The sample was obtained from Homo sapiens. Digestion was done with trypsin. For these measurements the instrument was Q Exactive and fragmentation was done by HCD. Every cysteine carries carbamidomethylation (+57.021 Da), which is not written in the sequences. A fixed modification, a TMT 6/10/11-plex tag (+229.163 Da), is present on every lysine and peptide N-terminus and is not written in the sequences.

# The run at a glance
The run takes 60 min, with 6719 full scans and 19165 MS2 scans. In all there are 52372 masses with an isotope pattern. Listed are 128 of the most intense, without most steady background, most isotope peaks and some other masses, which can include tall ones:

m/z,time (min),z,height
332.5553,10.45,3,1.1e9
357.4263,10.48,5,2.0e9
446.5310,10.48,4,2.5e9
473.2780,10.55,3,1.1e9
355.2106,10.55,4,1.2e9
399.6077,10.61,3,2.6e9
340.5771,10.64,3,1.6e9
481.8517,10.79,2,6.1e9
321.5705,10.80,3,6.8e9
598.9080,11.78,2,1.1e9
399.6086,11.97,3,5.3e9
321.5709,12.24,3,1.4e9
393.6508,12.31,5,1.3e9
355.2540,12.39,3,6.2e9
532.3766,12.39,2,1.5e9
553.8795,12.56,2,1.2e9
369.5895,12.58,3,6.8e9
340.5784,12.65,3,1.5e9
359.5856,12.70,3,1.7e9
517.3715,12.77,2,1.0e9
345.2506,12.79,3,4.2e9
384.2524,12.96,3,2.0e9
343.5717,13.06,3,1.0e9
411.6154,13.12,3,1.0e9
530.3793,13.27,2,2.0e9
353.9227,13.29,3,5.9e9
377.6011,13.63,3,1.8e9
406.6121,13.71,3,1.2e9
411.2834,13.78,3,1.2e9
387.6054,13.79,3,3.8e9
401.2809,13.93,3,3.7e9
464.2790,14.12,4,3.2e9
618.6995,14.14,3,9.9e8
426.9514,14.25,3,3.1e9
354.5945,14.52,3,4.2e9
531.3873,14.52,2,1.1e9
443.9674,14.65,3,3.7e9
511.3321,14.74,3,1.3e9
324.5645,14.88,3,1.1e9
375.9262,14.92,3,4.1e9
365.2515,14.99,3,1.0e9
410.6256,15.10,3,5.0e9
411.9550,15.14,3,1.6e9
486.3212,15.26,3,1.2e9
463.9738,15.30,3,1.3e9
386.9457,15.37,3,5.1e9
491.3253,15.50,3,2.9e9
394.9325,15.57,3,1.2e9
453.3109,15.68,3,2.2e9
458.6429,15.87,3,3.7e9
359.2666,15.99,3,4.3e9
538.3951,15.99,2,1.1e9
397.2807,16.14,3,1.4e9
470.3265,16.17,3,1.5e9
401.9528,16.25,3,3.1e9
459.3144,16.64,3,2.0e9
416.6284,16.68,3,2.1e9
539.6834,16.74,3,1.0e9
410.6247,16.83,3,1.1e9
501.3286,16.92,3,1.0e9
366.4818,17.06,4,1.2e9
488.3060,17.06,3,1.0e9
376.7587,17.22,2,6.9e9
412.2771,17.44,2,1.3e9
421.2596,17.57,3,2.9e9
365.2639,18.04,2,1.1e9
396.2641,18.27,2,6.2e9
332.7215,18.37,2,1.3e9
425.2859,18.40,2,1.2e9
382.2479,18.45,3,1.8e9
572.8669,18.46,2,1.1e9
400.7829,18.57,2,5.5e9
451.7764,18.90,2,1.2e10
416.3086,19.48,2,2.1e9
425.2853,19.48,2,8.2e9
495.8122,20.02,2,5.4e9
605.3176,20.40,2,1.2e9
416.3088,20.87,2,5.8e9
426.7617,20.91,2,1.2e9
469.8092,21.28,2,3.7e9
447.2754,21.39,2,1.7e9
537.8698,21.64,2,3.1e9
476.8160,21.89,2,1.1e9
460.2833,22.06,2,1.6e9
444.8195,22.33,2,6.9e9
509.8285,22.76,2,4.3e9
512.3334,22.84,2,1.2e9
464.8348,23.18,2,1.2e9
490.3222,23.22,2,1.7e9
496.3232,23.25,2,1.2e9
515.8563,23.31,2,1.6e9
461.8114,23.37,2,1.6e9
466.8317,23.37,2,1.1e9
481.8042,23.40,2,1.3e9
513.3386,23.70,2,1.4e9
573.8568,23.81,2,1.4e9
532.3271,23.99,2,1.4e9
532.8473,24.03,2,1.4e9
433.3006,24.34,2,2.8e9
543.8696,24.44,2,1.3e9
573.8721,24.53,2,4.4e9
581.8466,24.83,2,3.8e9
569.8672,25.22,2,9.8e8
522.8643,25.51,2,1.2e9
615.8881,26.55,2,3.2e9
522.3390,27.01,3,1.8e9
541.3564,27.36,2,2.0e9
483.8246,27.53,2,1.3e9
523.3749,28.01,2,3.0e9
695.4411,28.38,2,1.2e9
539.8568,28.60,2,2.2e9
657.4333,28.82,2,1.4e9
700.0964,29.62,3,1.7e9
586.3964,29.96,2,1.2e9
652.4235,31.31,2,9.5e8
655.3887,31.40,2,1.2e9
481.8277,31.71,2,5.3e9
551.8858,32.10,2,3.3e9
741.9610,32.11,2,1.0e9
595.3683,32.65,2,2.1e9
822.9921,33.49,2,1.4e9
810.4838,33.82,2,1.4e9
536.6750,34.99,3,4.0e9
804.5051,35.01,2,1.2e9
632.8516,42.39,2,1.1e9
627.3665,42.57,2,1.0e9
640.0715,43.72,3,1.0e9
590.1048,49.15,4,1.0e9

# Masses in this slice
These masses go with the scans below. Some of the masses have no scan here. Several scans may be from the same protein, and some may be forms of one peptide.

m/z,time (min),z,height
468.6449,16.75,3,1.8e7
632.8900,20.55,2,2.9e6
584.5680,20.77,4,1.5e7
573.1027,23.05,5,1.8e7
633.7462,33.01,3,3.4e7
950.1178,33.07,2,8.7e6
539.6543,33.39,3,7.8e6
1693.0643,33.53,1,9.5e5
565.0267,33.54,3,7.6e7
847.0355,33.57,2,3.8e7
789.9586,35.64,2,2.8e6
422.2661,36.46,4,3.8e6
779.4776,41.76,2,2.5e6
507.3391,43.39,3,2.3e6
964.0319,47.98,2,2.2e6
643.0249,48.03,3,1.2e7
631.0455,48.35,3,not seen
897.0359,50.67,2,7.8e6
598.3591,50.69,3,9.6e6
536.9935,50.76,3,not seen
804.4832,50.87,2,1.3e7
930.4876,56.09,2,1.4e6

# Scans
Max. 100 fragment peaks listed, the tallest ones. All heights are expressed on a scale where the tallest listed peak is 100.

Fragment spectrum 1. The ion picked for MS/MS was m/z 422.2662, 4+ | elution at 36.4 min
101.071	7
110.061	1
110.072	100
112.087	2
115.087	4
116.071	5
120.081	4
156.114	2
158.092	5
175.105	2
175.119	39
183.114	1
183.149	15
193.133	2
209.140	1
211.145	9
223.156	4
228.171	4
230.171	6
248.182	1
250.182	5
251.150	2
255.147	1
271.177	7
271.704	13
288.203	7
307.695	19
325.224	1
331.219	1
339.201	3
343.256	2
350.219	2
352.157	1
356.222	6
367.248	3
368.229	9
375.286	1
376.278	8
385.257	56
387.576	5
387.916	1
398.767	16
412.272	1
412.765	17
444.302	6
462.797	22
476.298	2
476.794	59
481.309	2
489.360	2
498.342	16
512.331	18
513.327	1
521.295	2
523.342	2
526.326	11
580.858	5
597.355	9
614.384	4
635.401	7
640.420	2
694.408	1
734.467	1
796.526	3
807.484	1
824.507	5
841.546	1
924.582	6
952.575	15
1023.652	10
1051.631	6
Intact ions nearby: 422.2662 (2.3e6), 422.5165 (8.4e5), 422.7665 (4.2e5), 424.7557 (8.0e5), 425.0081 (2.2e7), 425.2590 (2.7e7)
Best match: LRDPLQVHLPLR
ID confidence: confident
Matched peaks: 175.119 y1 +R; 288.203 y2 +L; 385.257 y3 +P; 193.133 y3²⁺; 498.342 y4 +L; 635.401 y5 +H; 734.467 y6 +V; 343.256 b1 +L; 250.182 b2²⁺ +R; 614.384 b3 +D; 307.695 b3²⁺; 356.222 b4²⁺ +P; 412.765 b5²⁺ +L; 952.575 b6 +Q; 476.794 b6²⁺; 526.326 b7²⁺ +V; 158.092 y1-NH3; 271.177 y2-NH3; 367.248 y3-H2O; 368.229 y3-NH3; 597.355 b3-NH3; 694.408 b4-NH3; 924.582 a6; 183.149 int(PL-CO); 211.145 int(PL); 223.156 int(HL-CO); 251.150 int(HL); 339.201 int(PLQ); 350.219 int(VHL); 101.071 imm(Q); 110.072 imm(H); 112.087 imm(R-NH3); 230.171 tag ion

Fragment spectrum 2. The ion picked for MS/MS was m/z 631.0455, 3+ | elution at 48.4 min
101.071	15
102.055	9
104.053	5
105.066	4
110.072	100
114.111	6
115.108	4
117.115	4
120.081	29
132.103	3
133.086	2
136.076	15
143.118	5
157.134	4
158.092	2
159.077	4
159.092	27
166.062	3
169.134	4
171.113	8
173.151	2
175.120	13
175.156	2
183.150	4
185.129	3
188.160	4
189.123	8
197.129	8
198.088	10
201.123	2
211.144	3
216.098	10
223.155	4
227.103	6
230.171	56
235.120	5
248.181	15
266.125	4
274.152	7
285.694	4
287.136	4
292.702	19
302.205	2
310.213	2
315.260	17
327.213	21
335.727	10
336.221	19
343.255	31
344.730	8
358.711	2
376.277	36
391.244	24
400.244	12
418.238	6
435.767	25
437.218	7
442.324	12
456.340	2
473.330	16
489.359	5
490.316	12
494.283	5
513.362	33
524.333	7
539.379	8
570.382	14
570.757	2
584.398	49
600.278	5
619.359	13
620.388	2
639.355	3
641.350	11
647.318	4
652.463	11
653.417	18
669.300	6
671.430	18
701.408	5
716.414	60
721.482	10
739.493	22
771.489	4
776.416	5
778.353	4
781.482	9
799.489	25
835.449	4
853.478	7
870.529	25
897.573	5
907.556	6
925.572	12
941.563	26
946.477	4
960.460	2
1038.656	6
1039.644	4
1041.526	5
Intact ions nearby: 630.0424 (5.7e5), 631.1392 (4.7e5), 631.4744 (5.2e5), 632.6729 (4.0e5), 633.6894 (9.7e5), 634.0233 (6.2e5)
Best match: IPVLSWIHPENK
ID confidence: confident
Matched peaks: 376.277 y1 +K; 490.316 y2 +N; 619.359 y3 +E; 716.414 y4 +P; 358.711 y4²⁺; 853.478 y5 +H; 343.255 b1 +I; 539.379 b3 +PV; 652.463 b4 +L; 739.493 b5 +S; 925.572 b6 +W; 1038.656 b7 +I; 701.408 b10²⁺ +HPE; 418.238 y5-H2O²⁺; 721.482 b5-H2O; 907.556 b6-H2O; 315.260 a1; 897.573 a6; 310.213 int(PVL); 102.055 imm(E); 110.072 imm(H); 159.092 imm(W); 230.171 tag ion

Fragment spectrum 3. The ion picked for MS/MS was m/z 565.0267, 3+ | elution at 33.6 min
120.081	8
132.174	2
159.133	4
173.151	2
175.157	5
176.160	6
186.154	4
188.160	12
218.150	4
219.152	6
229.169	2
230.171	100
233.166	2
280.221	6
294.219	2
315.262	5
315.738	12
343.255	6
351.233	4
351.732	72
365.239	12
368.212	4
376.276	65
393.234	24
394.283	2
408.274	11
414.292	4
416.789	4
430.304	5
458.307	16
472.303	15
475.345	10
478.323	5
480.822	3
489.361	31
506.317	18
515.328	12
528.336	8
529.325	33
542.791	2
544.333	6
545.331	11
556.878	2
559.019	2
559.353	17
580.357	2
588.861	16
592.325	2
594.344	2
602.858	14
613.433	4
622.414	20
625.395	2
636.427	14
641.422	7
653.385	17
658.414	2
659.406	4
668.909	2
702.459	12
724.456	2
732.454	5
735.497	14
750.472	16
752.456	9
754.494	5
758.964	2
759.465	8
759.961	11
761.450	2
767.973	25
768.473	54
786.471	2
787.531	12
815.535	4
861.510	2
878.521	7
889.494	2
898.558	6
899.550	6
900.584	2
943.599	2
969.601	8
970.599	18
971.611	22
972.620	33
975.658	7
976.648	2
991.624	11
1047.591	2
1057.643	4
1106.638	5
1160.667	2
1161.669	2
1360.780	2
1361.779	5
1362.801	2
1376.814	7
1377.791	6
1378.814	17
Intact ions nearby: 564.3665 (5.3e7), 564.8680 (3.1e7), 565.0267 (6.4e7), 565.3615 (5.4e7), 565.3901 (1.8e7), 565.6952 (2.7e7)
Best match: KDLQNFLK
ID confidence: confident
Matched peaks: 376.276 y1 +K; 489.361 y2 +L; 636.427 y3 +F; 750.472 y4 +N; 991.624 y6 +LQ; 1106.638 y7 +D; 294.219 b1²⁺ +K; 702.459 b2 +D; 351.732 b2²⁺; 815.535 b3 +L; 408.274 b3²⁺; 943.599 b4 +Q; 472.303 b4²⁺; 1057.643 b5 +N; 529.325 b5²⁺; 602.858 b6²⁺ +F; 659.406 b7²⁺ +L; 861.510 y5-NH3; 594.344 b6-NH3²⁺; 559.019 prec-H2O³⁺; 559.353 prec-NH3³⁺; 120.081 imm(F); 230.171 tag ion

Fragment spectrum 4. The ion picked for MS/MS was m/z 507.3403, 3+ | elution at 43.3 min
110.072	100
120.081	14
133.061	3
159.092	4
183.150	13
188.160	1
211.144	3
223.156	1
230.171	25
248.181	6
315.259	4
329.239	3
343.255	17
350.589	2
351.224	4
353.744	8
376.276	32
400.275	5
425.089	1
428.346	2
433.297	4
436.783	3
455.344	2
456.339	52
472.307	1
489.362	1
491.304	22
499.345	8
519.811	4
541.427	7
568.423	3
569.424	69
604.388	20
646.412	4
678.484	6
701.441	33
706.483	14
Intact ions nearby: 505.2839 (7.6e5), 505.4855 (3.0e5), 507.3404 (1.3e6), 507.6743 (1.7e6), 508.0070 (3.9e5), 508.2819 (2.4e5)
Best match: LLIHLPLDK
ID confidence: confident
Matched peaks: 376.276 y1 +K; 491.304 y2 +D; 604.388 y3 +L; 701.441 y4 +P; 351.224 y4²⁺; 343.255 b1 +L; 456.339 b2 +L; 569.424 b3 +I; 706.483 b4 +H; 353.744 b4²⁺; 315.259 a1; 428.346 a2; 541.427 a3; 678.484 a4; 183.150 int(LP-CO); 211.144 int(LP); 110.072 imm(H); 230.171 tag ion

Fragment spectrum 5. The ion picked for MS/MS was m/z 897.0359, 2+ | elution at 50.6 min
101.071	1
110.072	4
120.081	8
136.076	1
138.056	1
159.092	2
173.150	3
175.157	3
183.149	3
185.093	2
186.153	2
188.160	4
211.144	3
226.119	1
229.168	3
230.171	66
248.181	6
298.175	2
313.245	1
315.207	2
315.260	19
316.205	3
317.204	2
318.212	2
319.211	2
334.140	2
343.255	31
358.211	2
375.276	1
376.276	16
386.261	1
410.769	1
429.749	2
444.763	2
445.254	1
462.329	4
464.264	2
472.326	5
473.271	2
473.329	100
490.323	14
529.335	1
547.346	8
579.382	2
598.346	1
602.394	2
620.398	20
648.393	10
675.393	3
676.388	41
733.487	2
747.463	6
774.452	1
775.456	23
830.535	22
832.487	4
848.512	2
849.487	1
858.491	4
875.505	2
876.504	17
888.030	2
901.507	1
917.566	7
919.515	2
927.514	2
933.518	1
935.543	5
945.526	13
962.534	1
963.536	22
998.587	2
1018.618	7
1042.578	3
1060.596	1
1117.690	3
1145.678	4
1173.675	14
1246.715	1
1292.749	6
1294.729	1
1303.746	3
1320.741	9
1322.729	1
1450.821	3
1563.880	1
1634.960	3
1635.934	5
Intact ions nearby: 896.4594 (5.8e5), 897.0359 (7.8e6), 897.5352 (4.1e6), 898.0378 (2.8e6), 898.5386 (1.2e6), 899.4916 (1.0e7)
Best match: LFGEVTSPLFPK
ID confidence: confident
Matched peaks: 376.276 y1 +K; 473.329 y2 +P; 620.398 y3 +F; 733.487 y4 +L; 830.535 y5 +P; 917.566 y6 +S; 1018.618 y7 +T; 1117.690 y8 +V; 1246.715 y9 +E; 1303.746 y10 +G; 1450.821 y11 +F; 343.255 b1 +L; 490.323 b2 +F; 547.346 b3 +G; 676.388 b4 +E; 775.456 b5 +V; 876.504 b6 +T; 963.536 b7 +S; 1060.596 b8 +P; 1173.675 b9 +L; 1320.741 b10 +F; 529.335 b3-H2O; 858.491 b6-H2O; 945.526 b7-H2O; 1042.578 b8-H2O; 315.260 a1; 462.329 a2; 648.393 a4; 747.463 a5; 848.512 a6; 935.543 a7; 1145.678 a9; 1292.749 a10; 888.030 prec-H2O²⁺; 183.149 int(PL-CO); 185.093 int(SP); 211.144 int(PL); 298.175 int(SPL); 334.140 int(FGE); 358.211 int(PLF); 120.081 imm(F); 230.171 tag ion

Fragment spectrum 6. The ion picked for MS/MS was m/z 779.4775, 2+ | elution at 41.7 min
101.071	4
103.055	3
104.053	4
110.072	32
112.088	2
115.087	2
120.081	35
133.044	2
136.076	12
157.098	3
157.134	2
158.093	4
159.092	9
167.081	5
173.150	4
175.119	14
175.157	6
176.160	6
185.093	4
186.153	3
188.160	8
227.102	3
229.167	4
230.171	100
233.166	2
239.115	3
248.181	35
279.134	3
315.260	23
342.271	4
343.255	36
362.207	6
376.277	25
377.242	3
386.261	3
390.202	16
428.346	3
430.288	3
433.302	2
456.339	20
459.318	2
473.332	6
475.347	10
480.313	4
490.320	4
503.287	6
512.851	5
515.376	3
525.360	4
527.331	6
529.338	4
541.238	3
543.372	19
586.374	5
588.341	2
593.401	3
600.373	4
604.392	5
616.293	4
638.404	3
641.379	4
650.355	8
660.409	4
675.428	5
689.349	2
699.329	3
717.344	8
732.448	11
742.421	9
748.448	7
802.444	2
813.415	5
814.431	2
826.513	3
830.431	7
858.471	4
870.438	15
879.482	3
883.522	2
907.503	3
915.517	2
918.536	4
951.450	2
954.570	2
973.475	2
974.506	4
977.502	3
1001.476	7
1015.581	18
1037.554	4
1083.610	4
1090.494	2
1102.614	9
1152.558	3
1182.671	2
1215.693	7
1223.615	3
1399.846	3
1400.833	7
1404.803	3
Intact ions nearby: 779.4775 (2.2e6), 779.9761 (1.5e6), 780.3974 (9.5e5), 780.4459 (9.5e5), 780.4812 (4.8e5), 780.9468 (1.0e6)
Best match: ILSPWGAEVK
ID confidence: confident
Matched peaks: 376.277 y1 +K; 475.347 y2 +V; 604.392 y3 +E; 675.428 y4 +A; 732.448 y5 +G; 918.536 y6 +W; 1015.581 y7 +P; 1102.614 y8 +S; 1215.693 y9 +L; 343.255 b1 +I; 456.339 b2 +L; 543.372 b3 +S; 826.513 b5 +PW; 883.522 b6 +G; 954.570 b7 +A; 1083.610 b8 +E; 1182.671 b9 +V; 586.374 y3-H2O; 525.360 b3-H2O; 315.260 a1; 428.346 a2; 515.376 a3; 159.092 imm(W); 230.171 tag ion

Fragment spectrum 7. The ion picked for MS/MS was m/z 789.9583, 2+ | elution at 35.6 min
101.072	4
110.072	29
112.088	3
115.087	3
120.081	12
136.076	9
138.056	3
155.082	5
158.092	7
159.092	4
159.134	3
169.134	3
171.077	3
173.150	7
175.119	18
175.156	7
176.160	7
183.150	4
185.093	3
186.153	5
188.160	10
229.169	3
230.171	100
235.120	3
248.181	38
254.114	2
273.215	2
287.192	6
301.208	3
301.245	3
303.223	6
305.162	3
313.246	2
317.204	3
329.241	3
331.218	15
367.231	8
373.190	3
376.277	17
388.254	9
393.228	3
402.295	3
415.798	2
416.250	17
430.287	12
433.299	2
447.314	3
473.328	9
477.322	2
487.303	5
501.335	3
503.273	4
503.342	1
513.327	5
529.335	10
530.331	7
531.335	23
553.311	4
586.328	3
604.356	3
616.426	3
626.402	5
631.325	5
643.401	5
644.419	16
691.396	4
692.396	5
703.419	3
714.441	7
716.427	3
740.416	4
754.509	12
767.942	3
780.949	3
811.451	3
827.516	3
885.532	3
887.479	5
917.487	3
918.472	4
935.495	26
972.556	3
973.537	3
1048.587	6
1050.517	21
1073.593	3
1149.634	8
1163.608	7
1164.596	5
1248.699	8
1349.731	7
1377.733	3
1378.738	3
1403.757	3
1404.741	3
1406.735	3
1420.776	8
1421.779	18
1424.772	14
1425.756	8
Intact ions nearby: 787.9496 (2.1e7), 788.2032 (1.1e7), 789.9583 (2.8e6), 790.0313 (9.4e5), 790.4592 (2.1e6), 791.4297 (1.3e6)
Best match: TVTIPSGSTLAFR
ID confidence: confident
Matched peaks: 175.119 y1 +R; 393.228 y3 +AF; 935.495 y9; 1048.587 y10 +I; 1149.634 y11 +T; 1248.699 y12 +V; 331.218 b1 +T; 430.287 b2 +V; 531.335 b3 +T; 644.419 b4 +I; 885.532 b7 +PSG; 972.556 b8 +S; 1073.593 b9 +T; 158.092 y1-NH3; 305.162 y2-NH3; 917.487 y9-H2O; 918.472 y9-NH3; 513.327 b3-H2O; 626.402 b4-H2O; 303.223 a1; 402.295 a2; 503.342 a3; 616.426 a4; 780.949 prec-H2O²⁺; 112.088 imm(R-NH3); 120.081 imm(F); 230.171 tag ion

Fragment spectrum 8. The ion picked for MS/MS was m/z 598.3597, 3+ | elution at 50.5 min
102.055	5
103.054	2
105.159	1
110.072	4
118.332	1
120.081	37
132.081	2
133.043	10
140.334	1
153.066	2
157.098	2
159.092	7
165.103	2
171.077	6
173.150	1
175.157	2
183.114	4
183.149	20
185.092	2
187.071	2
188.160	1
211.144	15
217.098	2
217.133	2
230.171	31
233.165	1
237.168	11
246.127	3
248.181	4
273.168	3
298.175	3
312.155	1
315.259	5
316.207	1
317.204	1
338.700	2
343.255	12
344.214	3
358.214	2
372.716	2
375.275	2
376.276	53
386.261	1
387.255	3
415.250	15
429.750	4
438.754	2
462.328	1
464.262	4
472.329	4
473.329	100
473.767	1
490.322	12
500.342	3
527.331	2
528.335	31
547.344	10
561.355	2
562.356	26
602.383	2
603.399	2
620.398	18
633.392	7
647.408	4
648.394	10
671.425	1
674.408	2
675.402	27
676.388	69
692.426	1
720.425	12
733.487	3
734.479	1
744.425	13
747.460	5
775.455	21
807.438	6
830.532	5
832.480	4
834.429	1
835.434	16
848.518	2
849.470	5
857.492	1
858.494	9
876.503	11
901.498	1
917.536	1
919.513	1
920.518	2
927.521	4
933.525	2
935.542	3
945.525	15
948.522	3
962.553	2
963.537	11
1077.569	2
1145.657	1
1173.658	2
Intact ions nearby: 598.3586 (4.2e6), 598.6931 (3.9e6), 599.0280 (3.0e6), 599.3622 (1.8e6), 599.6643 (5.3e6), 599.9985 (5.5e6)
The same neutral mass as scan 5, at another charge and at about the same time. Recurring here: that scan's b5, b6, b7, y1, y2, y3, y4 and y5.
Best match: LFGEVTSPLFPK
ID confidence: confident
Matched peaks: 376.276 y1 +K; 473.329 y2 +P; 237.168 y2²⁺; 620.398 y3 +F; 733.487 y4 +L; 830.532 y5 +P; 343.255 b1 +L; 490.322 b2 +F; 547.344 b3 +G; 676.388 b4 +E; 775.455 b5 +V; 876.503 b6 +T; 963.537 b7 +S; 602.383 y3-H2O; 858.494 b6-H2O; 945.525 b7-H2O; 315.259 a1; 462.328 a2; 648.394 a4; 747.460 a5; 935.542 a7; 157.098 int(SP-CO); 183.149 int(PL-CO); 185.092 int(SP); 187.071 int(GE); 211.144 int(PL); 298.175 int(SPL); 358.214 int(PLF); 102.055 imm(E); 120.081 imm(F); 230.171 tag ion

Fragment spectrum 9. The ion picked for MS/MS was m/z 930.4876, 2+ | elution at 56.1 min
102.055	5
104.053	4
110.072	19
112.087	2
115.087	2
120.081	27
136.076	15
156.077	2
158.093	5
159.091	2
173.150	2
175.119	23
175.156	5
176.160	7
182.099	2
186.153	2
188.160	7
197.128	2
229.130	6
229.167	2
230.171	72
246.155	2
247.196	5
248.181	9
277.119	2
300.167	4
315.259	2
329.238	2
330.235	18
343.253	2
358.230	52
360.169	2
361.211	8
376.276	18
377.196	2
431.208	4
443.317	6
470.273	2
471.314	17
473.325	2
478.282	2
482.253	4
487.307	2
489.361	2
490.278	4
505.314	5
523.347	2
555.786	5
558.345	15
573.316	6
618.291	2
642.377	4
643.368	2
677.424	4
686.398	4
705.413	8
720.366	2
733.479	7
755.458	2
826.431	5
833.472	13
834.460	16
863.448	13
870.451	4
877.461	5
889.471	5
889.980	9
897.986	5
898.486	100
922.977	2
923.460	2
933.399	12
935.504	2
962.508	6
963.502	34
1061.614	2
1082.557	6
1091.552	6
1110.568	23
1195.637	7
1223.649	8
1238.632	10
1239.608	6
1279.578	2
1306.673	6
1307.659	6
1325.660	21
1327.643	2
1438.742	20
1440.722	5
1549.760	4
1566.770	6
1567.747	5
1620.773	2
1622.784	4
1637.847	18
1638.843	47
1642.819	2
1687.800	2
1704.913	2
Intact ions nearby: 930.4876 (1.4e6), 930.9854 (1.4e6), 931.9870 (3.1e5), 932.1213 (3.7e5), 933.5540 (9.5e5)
Best match: QLSFEEFIM(+15.99)LMAR
ID confidence: confident
Matched peaks: 175.119 y1 +R; 246.155 y2 +A; 377.196 y3 +M; 490.278 y4 +L; 358.230 b1 +Q; 471.314 b2 +L; 558.345 b3 +S; 705.413 b4 +F; 834.460 b5 +E; 963.502 b6 +E; 1110.568 b7 +F; 1223.649 b8 +I; 158.093 y1-NH3; 229.130 y2-NH3; 360.169 y3-NH3; 573.316 y5-CH4SO; 686.398 y6-CH4SO; 833.472 y7-CH4SO; 962.508 y8-CH4SO; 1091.552 y9-CH4SO; 1238.632 y10-CH4SO; 1325.660 y11-CH4SO; 1438.742 y12-CH4SO; 330.235 a1; 443.317 a2; 935.504 a6; 898.486 prec-CH4SO²⁺; 102.055 imm(E); 104.053 imm(M); 112.087 imm(R-NH3); 120.081 imm(F); 230.171 tag ion

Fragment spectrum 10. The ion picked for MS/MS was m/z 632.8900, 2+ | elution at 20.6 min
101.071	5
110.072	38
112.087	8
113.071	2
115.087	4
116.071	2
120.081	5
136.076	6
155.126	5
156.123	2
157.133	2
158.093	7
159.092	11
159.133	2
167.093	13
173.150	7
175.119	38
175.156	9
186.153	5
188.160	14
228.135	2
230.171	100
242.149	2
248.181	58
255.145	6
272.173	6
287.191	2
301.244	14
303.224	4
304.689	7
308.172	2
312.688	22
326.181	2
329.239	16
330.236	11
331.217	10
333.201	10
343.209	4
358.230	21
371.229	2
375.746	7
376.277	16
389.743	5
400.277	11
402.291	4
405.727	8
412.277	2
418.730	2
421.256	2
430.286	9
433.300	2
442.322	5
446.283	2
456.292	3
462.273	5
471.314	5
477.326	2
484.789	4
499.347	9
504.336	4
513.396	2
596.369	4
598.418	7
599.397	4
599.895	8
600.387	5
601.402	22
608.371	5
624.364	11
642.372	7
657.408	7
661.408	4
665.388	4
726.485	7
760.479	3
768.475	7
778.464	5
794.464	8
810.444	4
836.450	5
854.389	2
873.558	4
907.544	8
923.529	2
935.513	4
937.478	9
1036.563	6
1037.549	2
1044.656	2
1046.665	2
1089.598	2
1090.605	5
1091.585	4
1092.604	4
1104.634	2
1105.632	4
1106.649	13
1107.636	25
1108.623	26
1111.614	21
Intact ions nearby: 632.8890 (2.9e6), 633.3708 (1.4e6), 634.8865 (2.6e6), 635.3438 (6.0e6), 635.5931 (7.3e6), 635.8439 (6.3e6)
Best match: QLHGLLQAR
ID confidence: confident
Matched peaks: 175.119 y1 +R; 600.387 y5; 657.408 y6 +G; 794.464 y7 +H; 907.544 y8 +L; 358.230 b1 +Q; 471.314 b2 +L; 608.371 b3 +H; 665.388 b4 +G; 333.201 b4²⁺; 389.743 b5²⁺ +L; 446.283 b6²⁺ +L; 158.093 y1-NH3; 760.479 b5-H2O; 873.558 b6-H2O; 330.236 a1; 308.172 int(LHG); 421.256 int(LHGL); 101.071 imm(Q); 110.072 imm(H); 112.087 imm(R-NH3); 230.171 tag ion

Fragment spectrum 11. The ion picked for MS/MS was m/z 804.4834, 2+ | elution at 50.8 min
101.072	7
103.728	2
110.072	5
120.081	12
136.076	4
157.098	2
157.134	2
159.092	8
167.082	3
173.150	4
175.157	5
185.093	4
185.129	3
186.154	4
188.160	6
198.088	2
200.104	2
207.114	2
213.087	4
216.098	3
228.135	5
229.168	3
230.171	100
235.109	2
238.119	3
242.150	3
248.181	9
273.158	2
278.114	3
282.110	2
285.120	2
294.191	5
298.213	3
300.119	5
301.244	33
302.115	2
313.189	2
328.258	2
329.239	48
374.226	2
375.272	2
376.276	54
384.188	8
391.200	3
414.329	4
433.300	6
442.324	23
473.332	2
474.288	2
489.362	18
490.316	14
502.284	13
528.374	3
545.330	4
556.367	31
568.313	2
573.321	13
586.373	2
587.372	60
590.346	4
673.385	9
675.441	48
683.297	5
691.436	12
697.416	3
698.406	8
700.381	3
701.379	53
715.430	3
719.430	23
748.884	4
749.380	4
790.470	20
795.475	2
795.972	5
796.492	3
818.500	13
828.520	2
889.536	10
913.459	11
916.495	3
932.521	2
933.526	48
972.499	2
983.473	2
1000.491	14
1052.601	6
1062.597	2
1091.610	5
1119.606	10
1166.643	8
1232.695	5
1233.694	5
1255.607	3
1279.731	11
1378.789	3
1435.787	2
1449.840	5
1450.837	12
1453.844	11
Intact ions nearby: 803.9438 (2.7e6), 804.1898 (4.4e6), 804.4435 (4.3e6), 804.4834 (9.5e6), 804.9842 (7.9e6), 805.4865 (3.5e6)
Best match: VLNYVDWIK
ID confidence: confident
Matched peaks: 376.276 y1 +K; 489.362 y2 +I; 675.441 y3 +W; 790.470 y4 +D; 889.536 y5 +V; 1052.601 y6 +Y; 1166.643 y7 +N; 1279.731 y8 +L; 329.239 b1 +V; 442.324 b2 +L; 556.367 b3 +N; 719.430 b4 +Y; 818.500 b5 +V; 933.526 b6 +D; 1119.606 b7 +W; 1232.695 b8 +I; 916.495 b6-NH3; 301.244 a1; 414.329 a2; 528.374 a3; 691.436 a4; 1091.610 a7; 795.475 prec-H2O²⁺; 795.972 prec-NH3²⁺; 228.135 int(LN); 278.114 int(NY); 302.115 int(DW); 391.200 int(LNY); 136.076 imm(Y); 159.092 imm(W); 230.171 tag ion; 1233.694 b8 iso1

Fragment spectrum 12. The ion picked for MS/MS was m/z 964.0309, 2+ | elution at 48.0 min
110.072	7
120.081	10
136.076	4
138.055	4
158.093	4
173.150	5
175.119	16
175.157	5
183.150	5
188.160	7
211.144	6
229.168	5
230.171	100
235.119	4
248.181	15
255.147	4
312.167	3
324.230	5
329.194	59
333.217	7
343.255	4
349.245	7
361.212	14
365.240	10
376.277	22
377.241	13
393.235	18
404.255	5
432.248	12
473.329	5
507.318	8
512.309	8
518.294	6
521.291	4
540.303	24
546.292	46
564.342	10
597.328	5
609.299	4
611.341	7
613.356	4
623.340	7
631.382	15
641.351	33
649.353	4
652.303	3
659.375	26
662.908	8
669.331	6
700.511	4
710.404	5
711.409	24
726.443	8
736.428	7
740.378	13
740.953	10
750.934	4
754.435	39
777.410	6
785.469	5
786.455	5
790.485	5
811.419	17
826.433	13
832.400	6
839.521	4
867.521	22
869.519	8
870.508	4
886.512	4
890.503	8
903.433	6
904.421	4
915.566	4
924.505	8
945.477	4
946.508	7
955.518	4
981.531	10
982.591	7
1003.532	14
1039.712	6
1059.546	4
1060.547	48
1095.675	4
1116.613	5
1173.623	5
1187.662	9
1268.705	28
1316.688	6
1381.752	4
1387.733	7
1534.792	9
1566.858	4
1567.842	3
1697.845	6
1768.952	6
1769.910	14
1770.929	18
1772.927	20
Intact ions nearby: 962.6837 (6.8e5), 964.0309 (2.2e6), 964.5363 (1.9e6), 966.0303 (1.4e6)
Best match: FYTLIPHDFGMK
ID confidence: confident
Matched peaks: 376.277 y1 +K; 507.318 y2 +M; 564.342 y3 +G; 711.409 y4 +F; 826.433 y5 +D; 1060.547 y7 +PH; 1173.623 y8 +I; 377.241 b1 +F; 540.303 b2 +Y; 641.351 b3 +T; 754.435 b4 +L; 867.521 b5 +I; 945.477 y6-H2O; 1268.705 y9-H2O; 623.340 b3-H2O; 736.428 b4-H2O; 349.245 a1; 512.309 a2; 613.356 a3; 726.443 a4; 839.521 a5; 955.518 prec-NH3²⁺; 324.230 int(LIP); 110.072 imm(H); 120.081 imm(F); 136.076 imm(Y); 230.171 tag ion

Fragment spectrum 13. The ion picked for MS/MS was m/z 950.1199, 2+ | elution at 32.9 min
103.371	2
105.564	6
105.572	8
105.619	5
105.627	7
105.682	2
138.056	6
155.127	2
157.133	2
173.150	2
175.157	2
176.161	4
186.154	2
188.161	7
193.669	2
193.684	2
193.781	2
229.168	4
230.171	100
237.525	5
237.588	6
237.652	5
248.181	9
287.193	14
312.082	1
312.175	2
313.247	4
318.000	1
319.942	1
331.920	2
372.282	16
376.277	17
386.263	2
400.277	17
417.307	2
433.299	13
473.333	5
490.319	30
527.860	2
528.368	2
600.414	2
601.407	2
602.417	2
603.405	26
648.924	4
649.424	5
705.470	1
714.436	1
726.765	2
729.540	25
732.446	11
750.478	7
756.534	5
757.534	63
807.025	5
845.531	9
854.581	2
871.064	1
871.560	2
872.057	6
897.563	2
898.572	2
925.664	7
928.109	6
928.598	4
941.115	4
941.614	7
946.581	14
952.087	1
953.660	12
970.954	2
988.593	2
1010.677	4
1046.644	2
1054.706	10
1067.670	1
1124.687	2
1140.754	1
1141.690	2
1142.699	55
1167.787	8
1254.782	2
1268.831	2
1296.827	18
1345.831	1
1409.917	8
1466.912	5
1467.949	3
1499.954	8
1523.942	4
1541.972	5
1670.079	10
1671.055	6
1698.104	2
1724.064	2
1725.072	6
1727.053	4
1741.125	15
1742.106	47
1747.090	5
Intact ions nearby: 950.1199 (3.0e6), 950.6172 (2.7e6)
Best match: GIKPVTLELGGK
ID confidence: confident
Matched peaks: 376.277 y1 +K; 433.299 y2 +G; 490.319 y3 +G; 603.405 y4 +L; 732.446 y5 +E; 845.531 y6 +L; 946.581 y7 +T; 1142.699 y9 +PV; 1499.954 y10 +K; 750.478 y10²⁺; 807.025 y11²⁺ +I; 287.193 b1 +G; 400.277 b2 +I; 757.534 b3 +K; 854.581 b4 +P; 953.660 b5 +V; 1054.706 b6 +T; 527.860 b6²⁺; 1167.787 b7 +L; 1296.827 b8 +E; 648.924 b8²⁺; 1409.917 b9 +L; 705.470 b9²⁺; 1523.942 b11 +GG; 714.436 y5-H2O; 1124.687 y9-H2O; 372.282 a2; 729.540 a3; 925.664 a5; 1268.831 a8; 941.115 prec-H2O²⁺; 941.614 prec-NH3²⁺; 230.171 tag ion; 649.424 b8²⁺ iso1

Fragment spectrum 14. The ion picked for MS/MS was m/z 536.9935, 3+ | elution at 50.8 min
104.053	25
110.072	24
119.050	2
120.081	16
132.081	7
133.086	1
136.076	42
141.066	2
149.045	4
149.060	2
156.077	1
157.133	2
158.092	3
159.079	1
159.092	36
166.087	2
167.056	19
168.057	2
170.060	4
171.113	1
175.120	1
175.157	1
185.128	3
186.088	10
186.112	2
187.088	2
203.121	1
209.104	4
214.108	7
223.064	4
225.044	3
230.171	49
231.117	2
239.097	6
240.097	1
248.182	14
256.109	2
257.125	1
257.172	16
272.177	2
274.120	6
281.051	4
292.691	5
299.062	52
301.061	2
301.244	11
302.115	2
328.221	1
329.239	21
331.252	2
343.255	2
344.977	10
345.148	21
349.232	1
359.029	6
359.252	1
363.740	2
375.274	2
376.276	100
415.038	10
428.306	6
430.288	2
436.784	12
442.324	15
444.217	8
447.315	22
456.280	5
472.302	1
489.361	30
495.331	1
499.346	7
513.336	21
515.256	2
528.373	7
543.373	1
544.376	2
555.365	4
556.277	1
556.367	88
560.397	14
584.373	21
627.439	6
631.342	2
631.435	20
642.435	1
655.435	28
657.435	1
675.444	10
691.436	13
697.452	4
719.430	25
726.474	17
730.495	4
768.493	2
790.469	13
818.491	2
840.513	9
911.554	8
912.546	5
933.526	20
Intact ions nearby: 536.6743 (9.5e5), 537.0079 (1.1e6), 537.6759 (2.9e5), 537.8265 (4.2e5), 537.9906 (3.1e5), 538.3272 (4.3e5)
Best match: VLNYVDWIK with an M+1 precursor
ID confidence: confident
Matched peaks: 376.276 y1 +K; 489.361 y2 +I; 675.444 y3 +W; 790.469 y4 +D; 329.239 b1 +V; 442.324 b2 +L; 556.367 b3 +N; 719.430 b4 +Y; 818.491 b5 +V; 933.526 b6 +D; 359.252 y1-NH3; 301.244 a1; 528.373 a3; 691.436 a4; 274.120 int(DW-CO); 302.115 int(DW); 136.076 imm(Y); 159.092 imm(W); 230.171 tag ion

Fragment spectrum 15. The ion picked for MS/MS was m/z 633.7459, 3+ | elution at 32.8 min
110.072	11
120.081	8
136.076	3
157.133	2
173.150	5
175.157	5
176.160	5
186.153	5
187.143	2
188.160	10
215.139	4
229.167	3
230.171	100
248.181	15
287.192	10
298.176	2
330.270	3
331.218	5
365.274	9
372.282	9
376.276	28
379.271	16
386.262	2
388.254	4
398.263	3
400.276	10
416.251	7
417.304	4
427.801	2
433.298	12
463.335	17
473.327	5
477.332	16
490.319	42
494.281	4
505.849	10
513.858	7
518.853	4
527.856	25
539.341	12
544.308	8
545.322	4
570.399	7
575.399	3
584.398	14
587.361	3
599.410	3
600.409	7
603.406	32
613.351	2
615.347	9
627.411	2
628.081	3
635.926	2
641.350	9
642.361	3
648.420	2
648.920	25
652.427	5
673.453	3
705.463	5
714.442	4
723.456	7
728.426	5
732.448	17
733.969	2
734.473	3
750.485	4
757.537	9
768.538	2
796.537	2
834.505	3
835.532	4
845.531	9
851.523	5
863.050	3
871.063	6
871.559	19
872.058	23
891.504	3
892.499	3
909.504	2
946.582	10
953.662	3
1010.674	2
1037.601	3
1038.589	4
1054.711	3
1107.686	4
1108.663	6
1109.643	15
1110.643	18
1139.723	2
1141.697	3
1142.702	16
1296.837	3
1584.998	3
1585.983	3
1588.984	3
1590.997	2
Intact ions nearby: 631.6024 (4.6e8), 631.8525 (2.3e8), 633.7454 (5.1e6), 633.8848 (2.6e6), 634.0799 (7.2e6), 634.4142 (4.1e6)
Same neutral mass as scan 13, in a different charge state and at about the same time. The peaks in common include scan 13's y2, y3, y4, y5, y6, y7, y9 and y10²⁺.
Best match: GIKPVTLELGGK
ID confidence: confident
Matched peaks: 376.276 y1 +K; 433.298 y2 +G; 490.319 y3 +G; 603.406 y4 +L; 732.448 y5 +E; 845.531 y6 +L; 946.582 y7 +T; 1142.702 y9 +PV; 750.485 y10²⁺ +K; 287.192 b1 +G; 400.276 b2 +I; 757.537 b3 +K; 379.271 b3²⁺; 427.801 b4²⁺ +P; 953.662 b5 +V; 477.332 b5²⁺; 1054.711 b6 +T; 527.856 b6²⁺; 584.398 b7²⁺ +L; 1296.837 b8 +E; 648.920 b8²⁺; 705.463 b9²⁺ +L; 733.969 b10²⁺ +G; 714.442 y5-H2O; 518.853 b6-H2O²⁺; 575.399 b7-H2O²⁺; 372.282 a2; 298.176 int(PVT); 230.171 tag ion; 734.473 b10²⁺ iso1

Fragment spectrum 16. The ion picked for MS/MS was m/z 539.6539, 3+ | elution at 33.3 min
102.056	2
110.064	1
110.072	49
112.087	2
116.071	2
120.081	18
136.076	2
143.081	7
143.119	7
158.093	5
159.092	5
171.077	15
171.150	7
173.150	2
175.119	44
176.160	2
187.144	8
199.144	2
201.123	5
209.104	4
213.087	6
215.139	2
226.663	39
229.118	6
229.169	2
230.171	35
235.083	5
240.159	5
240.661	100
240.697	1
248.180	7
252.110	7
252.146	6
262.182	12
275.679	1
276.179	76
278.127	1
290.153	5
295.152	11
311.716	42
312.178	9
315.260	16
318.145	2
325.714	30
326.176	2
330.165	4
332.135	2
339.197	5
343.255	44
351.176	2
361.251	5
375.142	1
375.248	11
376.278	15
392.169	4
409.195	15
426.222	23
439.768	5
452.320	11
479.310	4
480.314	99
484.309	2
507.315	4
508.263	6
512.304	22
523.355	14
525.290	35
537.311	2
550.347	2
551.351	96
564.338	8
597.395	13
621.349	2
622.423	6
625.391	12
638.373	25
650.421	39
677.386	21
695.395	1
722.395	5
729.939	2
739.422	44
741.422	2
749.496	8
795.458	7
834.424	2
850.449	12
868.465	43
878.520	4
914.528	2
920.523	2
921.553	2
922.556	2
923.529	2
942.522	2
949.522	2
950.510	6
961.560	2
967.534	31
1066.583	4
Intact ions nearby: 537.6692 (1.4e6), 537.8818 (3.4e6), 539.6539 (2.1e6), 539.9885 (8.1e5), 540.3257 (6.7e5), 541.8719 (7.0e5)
Best match: LHAVVETLVNHR
ID confidence: confident
Matched peaks: 175.119 y1 +R; 312.178 y2 +H; 426.222 y3 +N; 525.290 y4 +V; 638.373 y5 +L; 739.422 y6 +T; 868.465 y7 +E; 967.534 y8 +V; 343.255 b1 +L; 480.314 b2 +H; 240.661 b2²⁺; 551.351 b3 +A; 276.179 b3²⁺; 650.421 b4 +V; 325.714 b4²⁺; 749.496 b5 +V; 375.248 b5²⁺; 439.768 b6²⁺ +E; 158.093 y1-NH3; 295.152 y2-NH3; 409.195 y3-NH3; 508.263 y4-NH3; 621.349 y5-NH3; 722.395 y6-NH3; 850.449 y7-H2O; 949.522 y8-H2O; 950.510 y8-NH3; 961.560 b7-H2O; 315.260 a1; 452.320 a2; 523.355 a3; 622.423 a4; 171.150 int(VV-CO); 187.144 int(TL-CO); 199.144 int(VV); 201.123 int(VE-CO); 209.104 int(HA); 215.139 int(TL); 229.118 int(VE); 252.110 int(NH); 330.165 int(VET); 351.176 int(VNH); 102.056 imm(E); 110.072 imm(H); 112.087 imm(R-NH3); 230.171 tag ion

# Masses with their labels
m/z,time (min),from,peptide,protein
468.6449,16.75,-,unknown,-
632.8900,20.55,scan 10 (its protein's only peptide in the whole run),QLHGLLQAR,MINPP1 (rests on one peptide)
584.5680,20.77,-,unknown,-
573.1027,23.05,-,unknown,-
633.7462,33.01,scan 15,GIKPVTLELGGK,ALDH9A1
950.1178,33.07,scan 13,GIKPVTLELGGK,ALDH9A1
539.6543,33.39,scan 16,LHAVVETLVNHR,SNX1
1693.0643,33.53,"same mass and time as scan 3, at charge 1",KDLQNFLK,S100A9
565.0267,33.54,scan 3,KDLQNFLK,S100A9
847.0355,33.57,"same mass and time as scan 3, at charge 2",KDLQNFLK,S100A9
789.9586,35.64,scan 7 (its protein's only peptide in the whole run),TVTIPSGSTLAFR,GSDMD (rests on one peptide)
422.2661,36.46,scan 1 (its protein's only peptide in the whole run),LRDPLQVHLPLR,MCU (rests on one peptide)
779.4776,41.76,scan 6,ILSPWGAEVK,PARP1
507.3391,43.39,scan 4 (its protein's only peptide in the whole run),LLIHLPLDK,FRYL (rests on one peptide)
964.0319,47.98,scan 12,FYTLIPHDFGMK,PARP1
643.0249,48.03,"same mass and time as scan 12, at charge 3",FYTLIPHDFGMK,PARP1
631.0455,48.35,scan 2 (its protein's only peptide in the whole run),IPVLSWIHPENK,MTM1 (rests on one peptide)
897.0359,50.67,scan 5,LFGEVTSPLFPK,C1R
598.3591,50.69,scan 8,LFGEVTSPLFPK,C1R
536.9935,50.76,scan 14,VLNYVDWIK with an M+1 precursor,C1R
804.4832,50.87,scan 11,VLNYVDWIK,C1R
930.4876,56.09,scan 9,QLSFEEFIM(+15.99)LMAR,S100A9

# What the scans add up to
- Scans 3 and 9: 2 peptides of Protein S100-A9 (S100A9, P06702). These scans cover residues 43-50 and 73-85 of its 114 residues.
- Scans 5, 8, 11 and 14: 2 peptides of Complement C1r subcomponent (C1R, P00736). These scans cover residues 25-36 and 690-698 of its 705 residues.
- Scans 6 and 12: 2 peptides of Poly [ADP-ribose] polymerase 1 (PARP1, P09874). These scans cover residues 477-486 and 736-747 of its 1014 residues.